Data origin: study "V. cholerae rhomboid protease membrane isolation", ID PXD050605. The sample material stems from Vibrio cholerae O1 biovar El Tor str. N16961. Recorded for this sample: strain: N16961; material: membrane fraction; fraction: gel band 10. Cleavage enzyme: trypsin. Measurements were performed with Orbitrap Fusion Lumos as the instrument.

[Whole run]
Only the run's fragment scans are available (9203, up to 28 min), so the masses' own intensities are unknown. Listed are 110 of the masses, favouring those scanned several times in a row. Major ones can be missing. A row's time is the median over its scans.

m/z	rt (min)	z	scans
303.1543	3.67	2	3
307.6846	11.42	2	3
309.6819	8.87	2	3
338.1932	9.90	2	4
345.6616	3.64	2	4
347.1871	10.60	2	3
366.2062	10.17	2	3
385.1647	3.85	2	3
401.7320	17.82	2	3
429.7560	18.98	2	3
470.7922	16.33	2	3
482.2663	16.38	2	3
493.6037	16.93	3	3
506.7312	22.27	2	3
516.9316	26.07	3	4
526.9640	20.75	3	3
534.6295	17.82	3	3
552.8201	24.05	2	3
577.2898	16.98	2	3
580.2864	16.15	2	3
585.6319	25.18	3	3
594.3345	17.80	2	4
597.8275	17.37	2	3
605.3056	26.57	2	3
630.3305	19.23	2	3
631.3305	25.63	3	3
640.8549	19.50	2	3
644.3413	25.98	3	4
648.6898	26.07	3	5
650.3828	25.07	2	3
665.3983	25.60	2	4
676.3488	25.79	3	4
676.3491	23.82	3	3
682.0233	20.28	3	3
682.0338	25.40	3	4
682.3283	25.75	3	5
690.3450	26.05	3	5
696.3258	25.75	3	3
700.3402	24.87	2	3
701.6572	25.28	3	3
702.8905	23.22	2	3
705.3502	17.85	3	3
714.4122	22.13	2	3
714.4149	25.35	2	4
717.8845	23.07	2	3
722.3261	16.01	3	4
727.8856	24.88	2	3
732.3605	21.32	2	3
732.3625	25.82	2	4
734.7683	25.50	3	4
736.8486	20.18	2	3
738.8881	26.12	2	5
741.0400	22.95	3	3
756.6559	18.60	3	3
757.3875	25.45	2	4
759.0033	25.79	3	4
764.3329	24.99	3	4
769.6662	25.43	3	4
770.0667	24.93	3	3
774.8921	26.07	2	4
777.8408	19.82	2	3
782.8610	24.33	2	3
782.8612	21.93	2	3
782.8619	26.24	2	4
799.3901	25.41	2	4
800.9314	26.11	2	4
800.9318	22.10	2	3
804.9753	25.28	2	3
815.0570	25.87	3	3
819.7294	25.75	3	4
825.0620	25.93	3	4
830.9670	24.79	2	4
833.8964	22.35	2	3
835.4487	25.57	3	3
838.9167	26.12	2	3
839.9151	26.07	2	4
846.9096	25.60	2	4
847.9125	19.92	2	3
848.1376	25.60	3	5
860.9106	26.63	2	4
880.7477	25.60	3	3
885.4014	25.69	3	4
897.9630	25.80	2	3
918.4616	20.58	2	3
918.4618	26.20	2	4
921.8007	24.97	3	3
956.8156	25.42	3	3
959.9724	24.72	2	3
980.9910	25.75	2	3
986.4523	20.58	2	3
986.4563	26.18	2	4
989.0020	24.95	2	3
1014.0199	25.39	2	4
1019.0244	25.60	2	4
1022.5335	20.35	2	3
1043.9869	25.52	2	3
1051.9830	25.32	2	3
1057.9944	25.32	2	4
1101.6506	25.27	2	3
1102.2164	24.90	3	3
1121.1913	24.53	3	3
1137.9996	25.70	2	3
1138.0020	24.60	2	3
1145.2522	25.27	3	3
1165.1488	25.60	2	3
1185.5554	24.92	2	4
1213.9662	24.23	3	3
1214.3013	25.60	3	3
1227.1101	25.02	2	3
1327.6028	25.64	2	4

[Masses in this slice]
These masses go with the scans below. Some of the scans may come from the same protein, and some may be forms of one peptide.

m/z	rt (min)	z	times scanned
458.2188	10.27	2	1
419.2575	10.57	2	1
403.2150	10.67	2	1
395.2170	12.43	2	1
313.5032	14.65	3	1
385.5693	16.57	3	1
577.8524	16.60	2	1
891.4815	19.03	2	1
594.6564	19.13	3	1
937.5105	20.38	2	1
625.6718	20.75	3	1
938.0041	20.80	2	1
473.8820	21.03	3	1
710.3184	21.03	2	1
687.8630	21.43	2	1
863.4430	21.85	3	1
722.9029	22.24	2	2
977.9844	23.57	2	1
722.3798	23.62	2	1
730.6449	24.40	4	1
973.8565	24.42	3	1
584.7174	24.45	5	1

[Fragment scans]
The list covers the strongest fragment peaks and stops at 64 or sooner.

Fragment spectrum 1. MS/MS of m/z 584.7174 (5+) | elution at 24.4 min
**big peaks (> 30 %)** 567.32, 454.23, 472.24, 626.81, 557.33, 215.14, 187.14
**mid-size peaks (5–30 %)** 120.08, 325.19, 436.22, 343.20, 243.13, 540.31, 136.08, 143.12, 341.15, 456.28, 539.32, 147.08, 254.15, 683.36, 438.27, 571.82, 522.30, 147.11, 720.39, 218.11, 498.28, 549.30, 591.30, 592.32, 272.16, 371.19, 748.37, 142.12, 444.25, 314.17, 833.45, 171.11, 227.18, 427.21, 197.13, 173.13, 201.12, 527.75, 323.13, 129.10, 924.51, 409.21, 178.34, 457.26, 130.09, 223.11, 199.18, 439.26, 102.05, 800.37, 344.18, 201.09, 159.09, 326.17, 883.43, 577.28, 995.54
Proposed sequence: VVWHNRPYEAIIGEIFAGEHDILIK, probability 90%
Source protein: UspA domain-containing protein (VC_1433, Q9KS28)
Marked peaks: 102.05 -> Imm-E, 120.08 -> Imm-F, 129.10 -> y1-H2O, 130.09 -> y1-NH3, 136.08 -> Imm-Y, 147.11 -> y1, 159.09 -> Imm-W, 187.14 -> y3^2, 314.17 -> internal-EAI, 498.28 -> y9^2, 571.82 -> y10^2, 591.30 -> b9^2, 626.81 -> b10^2, 683.36 -> b11^2, 924.51 -> y8, 995.54 -> y9

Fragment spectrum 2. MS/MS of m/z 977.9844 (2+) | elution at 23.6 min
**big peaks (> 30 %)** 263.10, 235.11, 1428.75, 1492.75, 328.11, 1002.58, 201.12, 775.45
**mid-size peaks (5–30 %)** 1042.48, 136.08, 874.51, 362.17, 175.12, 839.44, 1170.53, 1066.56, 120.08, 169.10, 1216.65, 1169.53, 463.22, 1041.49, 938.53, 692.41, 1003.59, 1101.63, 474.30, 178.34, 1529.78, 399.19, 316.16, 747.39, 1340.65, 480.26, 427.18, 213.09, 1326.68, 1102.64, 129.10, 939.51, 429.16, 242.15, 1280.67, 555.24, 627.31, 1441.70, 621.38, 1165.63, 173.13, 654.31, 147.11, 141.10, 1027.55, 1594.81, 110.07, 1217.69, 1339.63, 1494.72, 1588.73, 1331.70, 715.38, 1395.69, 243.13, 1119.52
Proposed sequence: DFVTPDDVQVM(ox)AFSVLR, probability 99%
Source protein: MoxR-related protein (VC_A0175, Q9KMZ1)
Marked peaks: 120.08 -> Imm-F, 175.12 -> y1, 235.11 -> a2, 263.10 -> b2, 328.11 -> internal-PDD, 362.17 -> b3, 427.18 -> internal-PDDV, 429.16 -> internal-TPDD, 463.22 -> b4, 474.30 -> y4, 555.24 -> internal-PDDVQ, 621.38 -> y5, 654.31 -> internal-PDDVQV, 692.41 -> y6, 775.45 -> y7-CH4SO, 839.44 -> y7, 874.51 -> y8-CH4SO, 1002.58 -> y9-CH4SO, 1066.56 -> y9, 1165.63 -> y10, 1280.67 -> y11, 1331.70 -> y12-CH4SO, 1395.69 -> y12, 1428.75 -> y13-CH4SO, 1492.75 -> y13

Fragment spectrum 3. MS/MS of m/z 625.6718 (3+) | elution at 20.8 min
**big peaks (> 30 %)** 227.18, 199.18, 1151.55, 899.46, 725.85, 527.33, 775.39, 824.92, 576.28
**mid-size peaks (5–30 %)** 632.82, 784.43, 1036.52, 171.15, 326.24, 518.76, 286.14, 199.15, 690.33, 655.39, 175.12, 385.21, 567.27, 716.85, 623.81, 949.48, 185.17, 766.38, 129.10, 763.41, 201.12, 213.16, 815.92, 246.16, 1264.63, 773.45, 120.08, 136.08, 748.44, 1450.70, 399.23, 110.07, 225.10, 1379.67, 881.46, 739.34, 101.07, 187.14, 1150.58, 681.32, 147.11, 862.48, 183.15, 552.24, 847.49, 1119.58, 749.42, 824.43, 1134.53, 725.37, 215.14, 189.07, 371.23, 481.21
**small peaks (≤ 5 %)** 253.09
Proposed sequence: ILVVADIN(deam)HDEQPALAR, probability 99%
Source protein: UspA domain-containing protein (VC_1433, Q9KS28)
Marked peaks: 101.07 -> Imm-Q, 110.07 -> Imm-H, 175.12 -> y1, 185.17 -> internal-LV-CO, 199.18 -> a2, 213.16 -> internal-LV, 225.10 -> internal-N(deam)H-CO, 227.18 -> b2, 246.16 -> y2, 253.09 -> internal-N(deam)H, 286.14 -> internal-VAD, 326.24 -> b3, 385.21 -> internal-VVAD, 399.23 -> internal-VADI, 481.21 -> internal-DIN(deam)H, 518.76 -> y9^2, 527.33 -> y5, 567.27 -> y10-H2O^2, 576.28 -> y10^2, 623.81 -> y11-H2O^2, 632.82 -> y11^2, 655.39 -> y6, 681.32 -> y12-H2O^2, 690.33 -> y12^2, 716.85 -> y13-H2O^2, 725.85 -> y13^2, 766.38 -> y14-H2O^2, 775.39 -> y14^2, 784.43 -> y7, 815.92 -> y15-H2O^2, 824.92 -> y15^2, 881.46 -> y16^2, 899.46 -> y8, 1036.52 -> y9, 1151.55 -> y10, 1264.63 -> y11, 1379.67 -> y12, 1450.70 -> y13

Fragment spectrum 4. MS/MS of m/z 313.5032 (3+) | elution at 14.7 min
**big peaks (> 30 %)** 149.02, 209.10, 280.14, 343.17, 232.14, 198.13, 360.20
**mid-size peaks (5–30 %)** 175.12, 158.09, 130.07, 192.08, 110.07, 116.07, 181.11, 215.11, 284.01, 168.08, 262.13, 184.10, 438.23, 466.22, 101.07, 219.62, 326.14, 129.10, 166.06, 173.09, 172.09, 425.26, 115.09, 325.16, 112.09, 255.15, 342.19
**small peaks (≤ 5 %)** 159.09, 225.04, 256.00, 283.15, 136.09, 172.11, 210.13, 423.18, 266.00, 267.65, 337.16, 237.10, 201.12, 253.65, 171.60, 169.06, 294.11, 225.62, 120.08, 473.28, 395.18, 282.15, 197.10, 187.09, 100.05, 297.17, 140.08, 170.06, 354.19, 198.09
Proposed sequence: AHAWLQGR, probability 99%
Source protein: MoxR-related protein (VC_A0175, Q9KMZ1)
Marked peaks: 101.07 -> Imm-Q, 110.07 -> Imm-H, 112.09 -> Imm-R-NH3, 158.09 -> y1-NH3, 159.09 -> Imm-W, 172.09 -> y3-NH3^2, 175.12 -> y1, 181.11 -> a2, 209.10 -> b2, 215.11 -> y2-NH3, 232.14 -> y2, 262.13 -> b3-H2O, 280.14 -> b3, 342.19 -> y3-H2O, 343.17 -> y3-NH3, 354.19 -> b6^2, 360.20 -> y3, 395.18 -> internal-HAW, 438.23 -> a4, 466.22 -> b4, 473.28 -> y4

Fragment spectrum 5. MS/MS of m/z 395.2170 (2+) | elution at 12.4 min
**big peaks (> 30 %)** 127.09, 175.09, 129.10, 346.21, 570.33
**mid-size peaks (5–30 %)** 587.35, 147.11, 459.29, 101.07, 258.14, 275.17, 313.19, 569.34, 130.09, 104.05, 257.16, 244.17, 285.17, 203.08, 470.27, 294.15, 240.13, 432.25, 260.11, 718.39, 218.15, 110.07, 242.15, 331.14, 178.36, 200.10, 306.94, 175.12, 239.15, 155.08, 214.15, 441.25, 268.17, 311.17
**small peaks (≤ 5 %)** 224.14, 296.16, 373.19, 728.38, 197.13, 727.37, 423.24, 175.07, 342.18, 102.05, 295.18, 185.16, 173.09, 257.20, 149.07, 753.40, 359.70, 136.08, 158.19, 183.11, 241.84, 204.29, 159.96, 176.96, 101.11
Proposed sequence: AMQLAQK, probability 99%
Source protein: UspA domain-containing protein (VC_1433, Q9KS28)
Marked peaks: 101.07 -> Imm-Q, 101.11 -> Imm-K, 104.05 -> Imm-M, 129.10 -> y1-H2O, 130.09 -> y1-NH3, 147.11 -> y1, 175.09 -> a2, 200.10 -> internal-AQ, 203.08 -> b2, 214.15 -> internal-QL-CO, 242.15 -> internal-QL, 257.16 -> y2-H2O, 258.14 -> y2-NH3, 260.11 -> internal-MQ, 275.17 -> y2, 313.19 -> internal-QLA, 331.14 -> b3, 346.21 -> y3, 359.70 -> y6^2, 373.19 -> internal-MQL, 441.25 -> internal-QLAQ, 459.29 -> y4, 570.33 -> y5-NH3, 587.35 -> y5, 718.39 -> y6

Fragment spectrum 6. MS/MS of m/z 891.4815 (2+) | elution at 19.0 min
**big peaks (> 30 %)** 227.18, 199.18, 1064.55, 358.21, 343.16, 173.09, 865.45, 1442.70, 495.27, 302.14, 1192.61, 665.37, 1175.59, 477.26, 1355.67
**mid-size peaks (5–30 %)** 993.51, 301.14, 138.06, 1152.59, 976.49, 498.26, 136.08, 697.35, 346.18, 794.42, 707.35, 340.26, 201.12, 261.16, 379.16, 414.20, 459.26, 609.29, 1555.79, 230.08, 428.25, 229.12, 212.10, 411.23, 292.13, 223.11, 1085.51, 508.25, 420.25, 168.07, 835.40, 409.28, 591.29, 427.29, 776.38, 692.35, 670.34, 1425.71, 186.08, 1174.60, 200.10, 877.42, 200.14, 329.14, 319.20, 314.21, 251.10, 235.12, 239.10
Proposed sequence: LLLSYQAQAEGIHPNK, probability 99%
Source protein: MoxR-related protein (VC_A0175, Q9KMZ1)
Marked peaks: 136.08 -> Imm-Y, 199.18 -> a2, 200.10 -> internal-QA, 201.12 -> internal-LS, 212.10 -> internal-PN, 223.11 -> internal-SY-CO, 227.18 -> b2, 235.12 -> internal-HP, 251.10 -> internal-SY, 261.16 -> y2, 292.13 -> internal-YQ, 314.21 -> internal-LLS, 340.26 -> b3, 358.21 -> y3, 379.16 -> internal-SYQ, 409.28 -> b4-H2O, 427.29 -> b4, 477.26 -> y4-H2O, 495.27 -> y4, 665.37 -> y6, 794.42 -> y7, 865.45 -> y8, 976.49 -> y9-NH3, 993.51 -> y9, 1064.55 -> y10, 1175.59 -> y11-NH3, 1192.61 -> y11, 1355.67 -> y12, 1442.70 -> y13, 1555.79 -> y14

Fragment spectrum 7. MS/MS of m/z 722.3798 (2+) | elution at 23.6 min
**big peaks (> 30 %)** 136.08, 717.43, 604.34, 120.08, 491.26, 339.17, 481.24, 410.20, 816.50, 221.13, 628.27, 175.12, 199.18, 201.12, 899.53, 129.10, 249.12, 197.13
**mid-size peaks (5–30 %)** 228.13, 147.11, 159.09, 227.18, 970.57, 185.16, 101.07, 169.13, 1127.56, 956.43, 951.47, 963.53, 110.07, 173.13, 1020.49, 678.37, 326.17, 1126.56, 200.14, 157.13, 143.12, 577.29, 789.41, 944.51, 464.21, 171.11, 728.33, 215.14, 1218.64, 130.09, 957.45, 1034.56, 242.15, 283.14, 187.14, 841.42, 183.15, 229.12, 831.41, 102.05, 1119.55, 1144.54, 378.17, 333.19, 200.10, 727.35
Proposed sequence: (pyro)-QLNAAM(ox)VILGTTGR, probability 90%
Source protein: UspA domain-containing protein (VC_1433, Q9KS28)
Marked peaks: 101.07 -> Imm-Q, 175.12 -> y1, 197.13 -> a2, 333.19 -> y3, 339.17 -> b3, 410.20 -> b4, 481.24 -> b5, 491.26 -> y5, 604.34 -> y6, 628.27 -> b6, 717.43 -> y7, 727.35 -> b7, 816.50 -> y8, 899.53 -> y9-CH4SO, 963.53 -> y9, 970.57 -> y10-CH4SO, 1034.56 -> y10

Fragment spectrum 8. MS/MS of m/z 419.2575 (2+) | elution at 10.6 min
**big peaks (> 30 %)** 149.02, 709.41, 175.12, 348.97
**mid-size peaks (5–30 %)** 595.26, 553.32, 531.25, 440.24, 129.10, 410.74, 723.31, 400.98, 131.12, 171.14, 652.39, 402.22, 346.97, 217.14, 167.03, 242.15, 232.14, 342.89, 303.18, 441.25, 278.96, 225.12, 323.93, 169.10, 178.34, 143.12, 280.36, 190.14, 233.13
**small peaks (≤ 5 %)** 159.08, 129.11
Proposed sequence: KGVIHQR, probability 99%
Source protein: UspA domain-containing protein (VC_1433, Q9KS28)
Marked peaks: 169.10 -> b2-NH3, 175.12 -> y1, 303.18 -> y2, 410.74 -> precursor-NH3^2, 440.24 -> y3, 553.32 -> y4, 652.39 -> y5, 709.41 -> y6

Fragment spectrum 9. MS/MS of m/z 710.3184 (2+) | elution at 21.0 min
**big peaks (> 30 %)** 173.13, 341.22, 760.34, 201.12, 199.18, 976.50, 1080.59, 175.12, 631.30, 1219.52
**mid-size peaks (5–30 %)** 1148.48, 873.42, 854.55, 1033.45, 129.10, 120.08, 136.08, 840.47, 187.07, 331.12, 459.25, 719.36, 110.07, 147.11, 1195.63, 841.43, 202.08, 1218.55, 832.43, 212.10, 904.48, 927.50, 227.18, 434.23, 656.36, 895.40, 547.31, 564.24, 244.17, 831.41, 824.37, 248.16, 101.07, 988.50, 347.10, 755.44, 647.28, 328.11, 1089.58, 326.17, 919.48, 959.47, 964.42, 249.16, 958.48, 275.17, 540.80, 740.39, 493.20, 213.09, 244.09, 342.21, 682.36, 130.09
Proposed sequence: SLADC(cam)IEGDFHR, probability 99%
Source protein: MoxR-related protein (VC_A0175, Q9KMZ1)
Marked peaks: 110.07 -> Imm-H, 120.08 -> Imm-F, 173.13 -> a2, 175.12 -> y1, 201.12 -> b2, 244.17 -> a3, 347.10 -> internal-ADC(cam), 459.25 -> y3, 631.30 -> y5, 760.34 -> y6, 873.42 -> y7, 1033.45 -> y8, 1148.48 -> y9, 1219.52 -> y10

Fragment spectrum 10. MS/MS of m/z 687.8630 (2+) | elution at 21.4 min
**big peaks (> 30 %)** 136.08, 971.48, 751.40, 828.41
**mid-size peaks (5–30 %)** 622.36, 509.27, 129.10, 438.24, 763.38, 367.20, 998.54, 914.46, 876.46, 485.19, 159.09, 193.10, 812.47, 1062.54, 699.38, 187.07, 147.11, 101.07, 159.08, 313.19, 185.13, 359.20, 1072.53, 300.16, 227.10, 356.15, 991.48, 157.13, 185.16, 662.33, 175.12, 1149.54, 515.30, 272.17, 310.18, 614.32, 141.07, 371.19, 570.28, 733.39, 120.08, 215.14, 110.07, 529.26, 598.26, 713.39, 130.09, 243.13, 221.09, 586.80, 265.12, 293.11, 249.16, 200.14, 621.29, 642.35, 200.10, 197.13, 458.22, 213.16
Proposed sequence: LAQWLTM(ox)GVSPR, probability 99%
Source protein: MoxR-related protein (VC_A0175, Q9KMZ1)
Marked peaks: 101.07 -> Imm-Q, 157.13 -> a2, 159.09 -> Imm-W, 175.12 -> y1, 185.13 -> b2, 272.17 -> y2, 313.19 -> b3, 359.20 -> y3, 515.30 -> y5, 586.80 -> y10-H2O^2, 662.33 -> y6, 699.38 -> y7-CH4SO, 763.38 -> y7, 812.47 -> y8-CH4SO, 876.46 -> y8, 998.54 -> y9-CH4SO, 1062.54 -> y9

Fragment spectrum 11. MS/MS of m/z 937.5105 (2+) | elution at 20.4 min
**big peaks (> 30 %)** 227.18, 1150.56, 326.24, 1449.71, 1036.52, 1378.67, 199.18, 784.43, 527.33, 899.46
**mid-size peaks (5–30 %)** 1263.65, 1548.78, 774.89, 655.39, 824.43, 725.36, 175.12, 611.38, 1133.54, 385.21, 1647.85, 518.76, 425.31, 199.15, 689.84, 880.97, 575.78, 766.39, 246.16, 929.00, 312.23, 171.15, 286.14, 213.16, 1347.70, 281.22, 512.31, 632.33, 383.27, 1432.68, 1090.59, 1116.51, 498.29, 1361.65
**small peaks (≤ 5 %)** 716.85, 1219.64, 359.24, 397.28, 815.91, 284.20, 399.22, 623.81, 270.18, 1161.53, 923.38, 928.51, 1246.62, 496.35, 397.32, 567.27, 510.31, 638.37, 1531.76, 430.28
Compared with scan 3, this peptide measures about 0.99 Da lighter. The peaks in common include that scan's y1, y2, y5, y6, y7, y8, y9 and y9^2. Shifted by that mass, divided by the ion's charge: scan 3's y10 to 1150.56, y10^2 to 575.78, y11 to 1263.65, y11^2 to 632.33, y12 to 1378.67.
Proposed sequence: ILVVADINHDEQPALAR, probability 99%
Source protein: UspA domain-containing protein (VC_1433, Q9KS28)
Marked peaks: 171.15 -> internal-VV-CO, 175.12 -> y1, 199.15 -> internal-VV, 199.18 -> a2, 213.16 -> internal-LV, 227.18 -> b2, 246.16 -> y2, 270.18 -> internal-VVA, 286.14 -> internal-VAD, 312.23 -> internal-LVV, 326.24 -> b3, 359.24 -> y3, 383.27 -> internal-LVVA, 385.21 -> internal-VVAD, 399.22 -> internal-VADI, 425.31 -> b4, 430.28 -> y4, 496.35 -> b5, 510.31 -> y5-NH3, 518.76 -> y9^2, 527.33 -> y5, 567.27 -> y10-NH3^2, 575.78 -> y10^2, 611.38 -> b6, 623.81 -> y11-NH3^2, 632.33 -> y11^2, 638.37 -> y6-NH3, 655.39 -> y6, 689.84 -> y12^2, 716.85 -> y13-NH3^2, 725.36 -> y13^2, 774.89 -> y14^2, 784.43 -> y7, 815.91 -> y15-NH3^2, 824.43 -> y15^2, 880.97 -> y16^2, 899.46 -> y8, 928.51 -> precursor-H2O^2, 929.00 -> precursor-NH3^2, 1036.52 -> y9, 1090.59 -> b10, 1133.54 -> y10-NH3, 1150.56 -> y10, 1219.64 -> b11, 1246.62 -> y11-NH3, 1263.65 -> y11, 1347.70 -> b12, 1361.65 -> y12-NH3, 1378.67 -> y12, 1432.68 -> y13-NH3, 1449.71 -> y13, 1531.76 -> y14-NH3, 1548.78 -> y14, 1647.85 -> y15

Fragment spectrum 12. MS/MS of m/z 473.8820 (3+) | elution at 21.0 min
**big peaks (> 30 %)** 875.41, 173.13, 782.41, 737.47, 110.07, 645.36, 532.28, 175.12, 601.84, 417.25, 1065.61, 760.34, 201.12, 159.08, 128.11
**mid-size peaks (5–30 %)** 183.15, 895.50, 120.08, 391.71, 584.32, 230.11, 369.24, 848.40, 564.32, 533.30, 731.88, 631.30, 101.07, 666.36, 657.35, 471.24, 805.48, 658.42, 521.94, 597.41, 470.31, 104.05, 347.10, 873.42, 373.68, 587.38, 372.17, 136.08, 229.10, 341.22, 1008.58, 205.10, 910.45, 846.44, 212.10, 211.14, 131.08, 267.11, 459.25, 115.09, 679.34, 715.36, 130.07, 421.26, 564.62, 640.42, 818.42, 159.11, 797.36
The same neutral mass as scan 9, at another charge and at about the same time. The peaks in common include scan 9's b2, y1, y3, y5, y6 and y7.
Proposed sequence: SLADC(cam)IEGDFHR, probability 99%
Source protein: MoxR-related protein (VC_A0175, Q9KMZ1)
Marked peaks: 110.07 -> Imm-H, 120.08 -> Imm-F, 173.13 -> a2, 175.12 -> y1, 201.12 -> b2, 347.10 -> internal-ADC(cam), 459.25 -> y3, 631.30 -> y5, 760.34 -> y6, 873.42 -> y7
Probably co-isolated: VTGATMEHGLLHIDLER, charge 4, m/z 473.75; its peaks: 417.25 -> y3, 532.28 -> y4, 645.36 -> y5, 895.50 -> y7, 1008.58 -> y8, 1065.61 -> y9

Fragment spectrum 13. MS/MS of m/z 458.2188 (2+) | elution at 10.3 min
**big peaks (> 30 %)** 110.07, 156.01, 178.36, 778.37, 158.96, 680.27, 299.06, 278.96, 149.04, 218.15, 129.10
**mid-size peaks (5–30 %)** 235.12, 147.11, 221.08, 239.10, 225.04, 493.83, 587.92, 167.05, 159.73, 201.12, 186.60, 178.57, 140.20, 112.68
Proposed sequence: HPANYDAK, probability 99%
Source protein: MoxR-related protein (VC_A0175, Q9KMZ1)
Marked peaks: 110.07 -> Imm-H, 129.10 -> y1-H2O, 147.11 -> y1, 201.12 -> y2-NH3, 218.15 -> y2, 235.12 -> b2, 680.27 -> b6-H2O, 778.37 -> y7

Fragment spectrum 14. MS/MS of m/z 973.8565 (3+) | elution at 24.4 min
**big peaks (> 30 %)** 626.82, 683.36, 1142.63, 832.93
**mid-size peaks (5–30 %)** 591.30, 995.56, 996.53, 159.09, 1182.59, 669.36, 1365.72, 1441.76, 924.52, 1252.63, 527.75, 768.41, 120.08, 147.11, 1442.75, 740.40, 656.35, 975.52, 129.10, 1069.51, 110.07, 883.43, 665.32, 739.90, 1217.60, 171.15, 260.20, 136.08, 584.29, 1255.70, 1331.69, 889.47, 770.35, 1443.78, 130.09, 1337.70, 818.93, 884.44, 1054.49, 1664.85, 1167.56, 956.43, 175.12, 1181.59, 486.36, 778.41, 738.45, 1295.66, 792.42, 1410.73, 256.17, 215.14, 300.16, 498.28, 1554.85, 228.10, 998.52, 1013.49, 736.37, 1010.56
The same neutral mass as scan 1, at another charge and at about the same time. Shared peaks include that scan's b9^2, b10^2, b11^2, y1, y8, y9 and y9^2.
Proposed sequence: VVWHNRPYEAIIGEIFAGEHDILIK, probability 99%
Source protein: UspA domain-containing protein (VC_1433, Q9KS28)
Marked peaks: 110.07 -> Imm-H, 120.08 -> Imm-F, 129.10 -> y1-H2O, 130.09 -> y1-NH3, 136.08 -> Imm-Y, 147.11 -> y1, 159.09 -> Imm-W, 171.15 -> a2, 260.20 -> y2, 300.16 -> internal-IGE, 486.36 -> y4, 498.28 -> y9^2, 591.30 -> b9^2, 626.82 -> b10^2, 683.36 -> b11^2, 738.45 -> y6, 739.90 -> b12^2, 740.40 -> b12^2+i, 768.41 -> b13^2, 792.42 -> b6, 832.93 -> b14^2, 889.47 -> b7, 924.52 -> y8, 995.56 -> y9, 998.52 -> b17^2, 1142.63 -> y10, 1181.59 -> b9, 1217.60 -> b21^2, 1252.63 -> b10, 1255.70 -> y11, 1365.72 -> b11, 1410.73 -> y24^2, 1441.76 -> y13, 1554.85 -> y14, 1664.85 -> b14

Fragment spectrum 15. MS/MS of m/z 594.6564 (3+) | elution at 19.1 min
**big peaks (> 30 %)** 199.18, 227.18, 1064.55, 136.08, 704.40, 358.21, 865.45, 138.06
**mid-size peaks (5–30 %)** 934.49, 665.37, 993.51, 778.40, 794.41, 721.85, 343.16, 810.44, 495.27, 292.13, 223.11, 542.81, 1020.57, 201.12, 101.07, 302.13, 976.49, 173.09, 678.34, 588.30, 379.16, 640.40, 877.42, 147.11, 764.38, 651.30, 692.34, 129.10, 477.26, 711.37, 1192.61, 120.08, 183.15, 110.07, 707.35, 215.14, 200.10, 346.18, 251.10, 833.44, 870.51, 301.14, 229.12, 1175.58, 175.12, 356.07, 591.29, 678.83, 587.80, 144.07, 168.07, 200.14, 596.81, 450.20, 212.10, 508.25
Same neutral mass as scan 6, at another charge and at about the same time. The peaks in common include scan 6's y3, y4, y6, y7, y8, y9, y10 and y11.
Proposed sequence: LLLSYQAQAEGIHPNK, probability 99%
Source protein: MoxR-related protein (VC_A0175, Q9KMZ1)
Marked peaks: 101.07 -> Imm-Q, 110.07 -> Imm-H, 129.10 -> y1-H2O, 136.08 -> Imm-Y, 147.11 -> y1, 199.18 -> a2, 200.10 -> internal-QA, 201.12 -> internal-LS, 212.10 -> internal-PN, 223.11 -> internal-SY-CO, 227.18 -> b2, 251.10 -> internal-SY, 292.13 -> internal-YQ, 358.21 -> y3, 379.16 -> internal-SYQ, 450.20 -> internal-SYQA, 477.26 -> y4-H2O, 495.27 -> y4, 587.80 -> y11-H2O^2, 596.81 -> y11^2, 665.37 -> y6, 678.34 -> y12^2, 721.85 -> y13^2, 778.40 -> y14^2, 794.41 -> y7, 865.45 -> y8, 976.49 -> y9-NH3, 993.51 -> y9, 1064.55 -> y10, 1175.58 -> y11-NH3, 1192.61 -> y11

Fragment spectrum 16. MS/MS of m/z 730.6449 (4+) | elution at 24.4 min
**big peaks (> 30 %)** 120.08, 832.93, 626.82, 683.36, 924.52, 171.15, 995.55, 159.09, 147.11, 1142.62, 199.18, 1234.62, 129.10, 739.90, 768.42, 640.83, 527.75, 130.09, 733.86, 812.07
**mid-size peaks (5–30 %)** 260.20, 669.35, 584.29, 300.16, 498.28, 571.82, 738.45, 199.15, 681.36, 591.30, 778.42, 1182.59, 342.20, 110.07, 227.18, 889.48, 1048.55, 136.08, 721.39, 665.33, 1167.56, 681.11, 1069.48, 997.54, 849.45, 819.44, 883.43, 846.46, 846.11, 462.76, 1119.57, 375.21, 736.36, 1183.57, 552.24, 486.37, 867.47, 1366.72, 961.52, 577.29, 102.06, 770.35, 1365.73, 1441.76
Same neutral mass as scan 1, at another charge and at about the same time. Shared peaks include scan 1's b9^2, b10^2, b11^2, y1, y8, y9, y9^2 and y10^2.
Proposed sequence: VVWHNRPYEAIIGEIFAGEHDILIK, probability 99%
Source protein: UspA domain-containing protein (VC_1433, Q9KS28)
Marked peaks: 102.06 -> Imm-E, 110.07 -> Imm-H, 120.08 -> Imm-F, 129.10 -> y1-H2O, 130.09 -> y1-NH3, 136.08 -> Imm-Y, 147.11 -> y1, 159.09 -> Imm-W, 171.15 -> a2, 199.15 -> b2, 199.18 -> internal-II-CO, 227.18 -> internal-II, 260.20 -> y2, 300.16 -> internal-IGE, 342.20 -> internal-DIL, 462.76 -> y8^2, 486.37 -> y4, 498.28 -> y9^2, 571.82 -> y10^2, 591.30 -> b9^2, 626.82 -> b10^2, 681.11 -> y23^4, 681.36 -> y23^4+i, 683.36 -> b11^2, 721.39 -> y13^2, 738.45 -> y6, 739.90 -> b12^2, 768.42 -> b13^2, 812.07 -> b21^3, 832.93 -> b14^2, 889.48 -> b7, 924.52 -> y8, 995.55 -> y9, 1142.62 -> y10, 1234.62 -> b10-H2O, 1441.76 -> y13

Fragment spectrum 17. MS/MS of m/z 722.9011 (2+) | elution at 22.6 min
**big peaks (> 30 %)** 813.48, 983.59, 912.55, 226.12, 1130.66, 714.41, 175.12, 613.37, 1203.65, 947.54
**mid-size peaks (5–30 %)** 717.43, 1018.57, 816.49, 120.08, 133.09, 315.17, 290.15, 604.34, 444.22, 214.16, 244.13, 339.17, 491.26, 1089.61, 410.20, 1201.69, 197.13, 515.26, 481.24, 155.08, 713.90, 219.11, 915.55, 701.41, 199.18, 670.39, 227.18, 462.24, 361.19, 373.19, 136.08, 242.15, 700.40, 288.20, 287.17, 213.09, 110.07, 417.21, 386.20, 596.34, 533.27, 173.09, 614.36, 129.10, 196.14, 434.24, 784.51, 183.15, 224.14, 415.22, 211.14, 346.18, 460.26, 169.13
Relative to scan 7, the neutral mass is about 1.04 Da heavier. The peaks in common include scan 7's y1, y5, y6, y7 and y8.
Proposed sequence: QLNAAMVILGTTGR, probability 99%
Source protein: UspA domain-containing protein (VC_1433, Q9KS28)
Marked peaks: 175.12 -> y1, 214.16 -> a2, 224.14 -> b2-H2O, 242.15 -> b2, 339.17 -> b3-NH3, 373.19 -> internal-AAMV, 410.20 -> b4-NH3, 417.21 -> y4-NH3, 481.24 -> b5-NH3, 491.26 -> y5, 604.34 -> y6, 700.40 -> y7-NH3, 713.90 -> precursor-H2O^2, 717.43 -> y7, 816.49 -> y8, 947.54 -> y9, 1018.57 -> y10, 1089.61 -> y11, 1203.65 -> y12

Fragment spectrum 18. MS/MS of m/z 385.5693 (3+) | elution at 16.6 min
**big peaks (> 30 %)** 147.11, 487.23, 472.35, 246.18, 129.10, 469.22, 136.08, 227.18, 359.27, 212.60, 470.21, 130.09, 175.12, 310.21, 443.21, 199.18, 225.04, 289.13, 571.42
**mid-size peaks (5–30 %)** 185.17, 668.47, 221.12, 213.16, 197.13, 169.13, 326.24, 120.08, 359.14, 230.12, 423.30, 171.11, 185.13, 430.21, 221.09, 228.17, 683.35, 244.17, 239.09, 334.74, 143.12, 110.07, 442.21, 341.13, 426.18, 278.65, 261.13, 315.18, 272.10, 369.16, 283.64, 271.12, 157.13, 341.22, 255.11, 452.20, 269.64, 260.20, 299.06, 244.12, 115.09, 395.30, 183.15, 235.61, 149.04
Proposed sequence: KC(cam)PTPVLLVK, probability 99%
Source protein: UspA domain-containing protein (VC_1433, Q9KS28)
Marked peaks: 129.10 -> y1-H2O, 130.09 -> y1-NH3, 147.11 -> y1, 169.13 -> internal-PV-CO, 185.17 -> internal-VL-CO, 197.13 -> internal-PV, 199.18 -> internal-LL-CO, 213.16 -> internal-VL, 227.18 -> internal-LL, 228.17 -> y2-H2O, 235.61 -> b4-NH3^2, 244.12 -> b4^2, 246.18 -> y2, 271.12 -> b2-H2O, 283.64 -> b5-H2O^2, 289.13 -> b2, 310.21 -> internal-PVL, 326.24 -> internal-VLL, 334.74 -> y6^2, 341.13 -> internal-C(cam)PT-H2O, 359.14 -> internal-C(cam)PT, 359.27 -> y3, 369.16 -> b3-NH3, 423.30 -> internal-PVLL, 469.22 -> b4-H2O, 470.21 -> b4-NH3, 472.35 -> y4, 487.23 -> b4, 571.42 -> y5, 668.47 -> y6, 683.35 -> b6

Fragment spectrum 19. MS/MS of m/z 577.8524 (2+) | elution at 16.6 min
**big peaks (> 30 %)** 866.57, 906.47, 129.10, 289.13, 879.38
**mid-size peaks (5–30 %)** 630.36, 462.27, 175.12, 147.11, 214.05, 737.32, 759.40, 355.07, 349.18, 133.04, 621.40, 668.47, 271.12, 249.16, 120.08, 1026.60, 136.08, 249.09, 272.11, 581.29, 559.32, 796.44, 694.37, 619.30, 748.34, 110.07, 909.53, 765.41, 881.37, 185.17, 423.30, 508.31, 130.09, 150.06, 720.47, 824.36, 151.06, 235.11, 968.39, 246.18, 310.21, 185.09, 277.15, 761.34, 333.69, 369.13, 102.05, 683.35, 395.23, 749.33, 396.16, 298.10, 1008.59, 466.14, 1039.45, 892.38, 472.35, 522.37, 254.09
Same neutral mass as scan 18, at another charge and at about the same time. Recurring here: scan 18's b2, b6, y1, y2, y4 and y6.
Proposed sequence: KC(cam)PTPVLLVK, probability 99%
Source protein: UspA domain-containing protein (VC_1433, Q9KS28)
Marked peaks: 129.10 -> y1-H2O, 130.09 -> y1-NH3, 133.04 -> Imm-C(cam), 147.11 -> y1, 246.18 -> y2, 271.12 -> b2-H2O, 272.11 -> b2-NH3, 289.13 -> b2, 310.21 -> internal-PVL, 395.23 -> internal-PTPV, 423.30 -> internal-PVLL, 472.35 -> y4, 508.31 -> internal-PTPVL, 522.37 -> internal-PVLLV, 621.40 -> internal-PTPVLL, 668.47 -> y6, 683.35 -> b6, 796.44 -> b7, 866.57 -> y8, 909.53 -> b8, 1008.59 -> b9, 1026.60 -> y9
Probably co-isolated: VLC(cam)HALASGSC(cam)DLSSR, charge 3, m/z 578.28; its peaks: 175.12 -> y1, 349.18 -> y3, 462.27 -> y4, 581.29 -> b5, 694.37 -> b6, 737.32 -> y6, 765.41 -> b7, 824.36 -> y7, 1039.45 -> y10

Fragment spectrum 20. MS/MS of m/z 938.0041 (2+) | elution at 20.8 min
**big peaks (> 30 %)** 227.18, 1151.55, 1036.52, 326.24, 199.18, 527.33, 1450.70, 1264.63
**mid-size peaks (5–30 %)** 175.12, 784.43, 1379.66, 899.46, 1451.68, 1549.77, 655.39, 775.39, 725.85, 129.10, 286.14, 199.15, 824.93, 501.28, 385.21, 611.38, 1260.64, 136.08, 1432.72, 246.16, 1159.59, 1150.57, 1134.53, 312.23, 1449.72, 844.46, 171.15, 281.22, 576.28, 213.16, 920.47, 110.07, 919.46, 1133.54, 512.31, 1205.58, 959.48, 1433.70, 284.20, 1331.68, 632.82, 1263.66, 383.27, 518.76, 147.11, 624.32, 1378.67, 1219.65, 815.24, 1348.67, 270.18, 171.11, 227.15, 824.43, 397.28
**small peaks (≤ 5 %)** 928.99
Same neutral mass as scan 3, at another charge and at about the same time. The peaks in common include that scan's y10^2, y11, y11^2, y12, y13, y13^2, y14^2 and y15^2.
Proposed sequence: ILVVADIN(deam)HDEQPALAR, probability 99%
Source protein: UspA domain-containing protein (VC_1433, Q9KS28)
Marked peaks: 110.07 -> Imm-H, 171.11 -> internal-VA, 171.15 -> internal-VV-CO, 175.12 -> y1, 199.15 -> internal-VV, 199.18 -> a2, 213.16 -> internal-LV, 227.18 -> b2, 246.16 -> y2, 270.18 -> internal-VVA, 286.14 -> internal-VAD, 312.23 -> internal-LVV, 326.24 -> b3, 383.27 -> internal-LVVA, 385.21 -> internal-VVAD, 518.76 -> y9^2, 527.33 -> y5, 576.28 -> y10^2, 611.38 -> b6, 632.82 -> y11^2, 655.39 -> y6, 725.85 -> y13^2, 775.39 -> y14^2, 784.43 -> y7, 824.93 -> y15^2, 899.46 -> y8, 928.99 -> precursor-H2O^2, 1036.52 -> y9, 1133.54 -> y10-H2O, 1134.53 -> y10-NH3, 1151.55 -> y10, 1264.63 -> y11, 1348.67 -> b12, 1379.66 -> y12, 1450.70 -> y13, 1549.77 -> y14

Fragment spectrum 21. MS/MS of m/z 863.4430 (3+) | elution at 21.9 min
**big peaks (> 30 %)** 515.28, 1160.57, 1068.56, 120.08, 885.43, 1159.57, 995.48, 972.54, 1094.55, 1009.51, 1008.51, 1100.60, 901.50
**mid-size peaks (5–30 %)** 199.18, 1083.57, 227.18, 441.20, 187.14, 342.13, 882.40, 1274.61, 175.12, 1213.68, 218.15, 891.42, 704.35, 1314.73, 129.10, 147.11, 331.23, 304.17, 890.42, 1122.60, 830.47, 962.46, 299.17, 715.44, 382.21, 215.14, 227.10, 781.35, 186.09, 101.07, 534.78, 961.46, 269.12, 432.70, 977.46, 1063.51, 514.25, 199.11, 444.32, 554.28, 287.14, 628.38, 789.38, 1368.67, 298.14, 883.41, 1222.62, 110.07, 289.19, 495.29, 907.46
Proposed sequence: HGLSEEQTLVQQGLPEDVIPEAAK, probability 99%
Source protein: UspA domain-containing protein (VC_1433, Q9KS28)
Marked peaks: 101.07 -> Imm-Q, 110.07 -> Imm-H, 129.10 -> y1-H2O, 147.11 -> y1, 218.15 -> y2, 289.19 -> y3, 298.14 -> internal-PEA, 299.17 -> internal-QGL, 342.13 -> internal-PED, 432.70 -> b8-H2O^2, 441.20 -> internal-PEDV, 515.28 -> y5, 534.78 -> y10^2, 554.28 -> internal-PEDVI, 704.35 -> b13^2, 781.35 -> b7, 882.40 -> b8, 977.46 -> b9-H2O, 995.48 -> b9, 1068.56 -> y10, 1094.55 -> b10, 1222.62 -> b11

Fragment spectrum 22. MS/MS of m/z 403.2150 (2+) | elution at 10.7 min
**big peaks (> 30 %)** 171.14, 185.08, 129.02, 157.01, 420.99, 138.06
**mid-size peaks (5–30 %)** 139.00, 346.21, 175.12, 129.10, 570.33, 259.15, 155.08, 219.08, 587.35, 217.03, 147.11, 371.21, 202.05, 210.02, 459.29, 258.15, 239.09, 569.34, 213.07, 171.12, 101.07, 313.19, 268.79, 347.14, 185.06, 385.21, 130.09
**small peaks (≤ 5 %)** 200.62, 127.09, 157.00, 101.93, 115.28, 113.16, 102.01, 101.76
Compared with scan 5, this peptide measures about 16.00 Da heavier. Shared peaks include that scan's y1, y3, y4 and y5. Shifted by that mass: scan 5's b2 to 219.08, b3 to 347.14.
Proposed sequence: AM(ox)QLAQK, probability 90%
Source protein: UspA domain-containing protein (VC_1433, Q9KS28)
Marked peaks: 101.07 -> Imm-Q, 129.10 -> y1-H2O, 130.09 -> y1-NH3, 147.11 -> y1, 155.08 -> b2-CH4SO, 219.08 -> b2, 258.15 -> y2-NH3, 346.21 -> y3, 347.14 -> b3, 371.21 -> precursor-CH4SO^2, 459.29 -> y4, 570.33 -> y5-NH3, 587.35 -> y5

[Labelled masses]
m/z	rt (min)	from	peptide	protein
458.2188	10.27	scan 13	HPANYDAK	MoxR-related protein (Q9KMZ1)
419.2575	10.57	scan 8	KGVIHQR	UspA domain-containing protein (Q9KS28)
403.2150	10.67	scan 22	AM(ox)QLAQK	UspA domain-containing protein (Q9KS28)
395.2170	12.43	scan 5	AMQLAQK	UspA domain-containing protein (Q9KS28)
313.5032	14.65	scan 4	AHAWLQGR	MoxR-related protein (Q9KMZ1)
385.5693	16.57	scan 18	KC(cam)PTPVLLVK	UspA domain-containing protein (Q9KS28)
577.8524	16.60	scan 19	KC(cam)PTPVLLVK	UspA domain-containing protein (Q9KS28)
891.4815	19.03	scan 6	LLLSYQAQAEGIHPNK	MoxR-related protein (Q9KMZ1)
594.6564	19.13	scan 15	LLLSYQAQAEGIHPNK	MoxR-related protein (Q9KMZ1)
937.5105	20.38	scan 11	ILVVADINHDEQPALAR	UspA domain-containing protein (Q9KS28)
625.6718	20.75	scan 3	ILVVADIN(deam)HDEQPALAR	UspA domain-containing protein (Q9KS28)
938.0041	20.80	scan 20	ILVVADIN(deam)HDEQPALAR	UspA domain-containing protein (Q9KS28)
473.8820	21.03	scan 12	SLADC(cam)IEGDFHR	MoxR-related protein (Q9KMZ1)
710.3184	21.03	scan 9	SLADC(cam)IEGDFHR	MoxR-related protein (Q9KMZ1)
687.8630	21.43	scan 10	LAQWLTM(ox)GVSPR	MoxR-related protein (Q9KMZ1)
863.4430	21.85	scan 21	HGLSEEQTLVQQGLPEDVIPEAAK	UspA domain-containing protein (Q9KS28)
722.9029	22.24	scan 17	QLNAAMVILGTTGR	UspA domain-containing protein (Q9KS28)
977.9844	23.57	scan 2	DFVTPDDVQVM(ox)AFSVLR	MoxR-related protein (Q9KMZ1)
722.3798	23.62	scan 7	(pyro)-QLNAAM(ox)VILGTTGR	UspA domain-containing protein (Q9KS28)
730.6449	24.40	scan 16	VVWHNRPYEAIIGEIFAGEHDILIK	UspA domain-containing protein (Q9KS28)
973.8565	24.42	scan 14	VVWHNRPYEAIIGEIFAGEHDILIK	UspA domain-containing protein (Q9KS28)
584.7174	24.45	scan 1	VVWHNRPYEAIIGEIFAGEHDILIK	UspA domain-containing protein (Q9KS28)

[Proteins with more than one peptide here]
- Scans 1, 3, 5, 7, 8, 11, 14, 16, 17, 18, 19, 20, 21 and 22: 7 peptides of UspA domain-containing protein (VC_1433, Q9KS28). These scans cover residues 7-30, 64-70, 92-116, 139-148 and 237-274 of its 315 residues.
- Scans 2, 4, 6, 9, 10, 12, 13 and 15: 6 peptides of MoxR-related protein (VC_A0175, Q9KMZ1). These scans cover residues 53-64, 234-253, 264-288 and 291-306 of its 318 residues.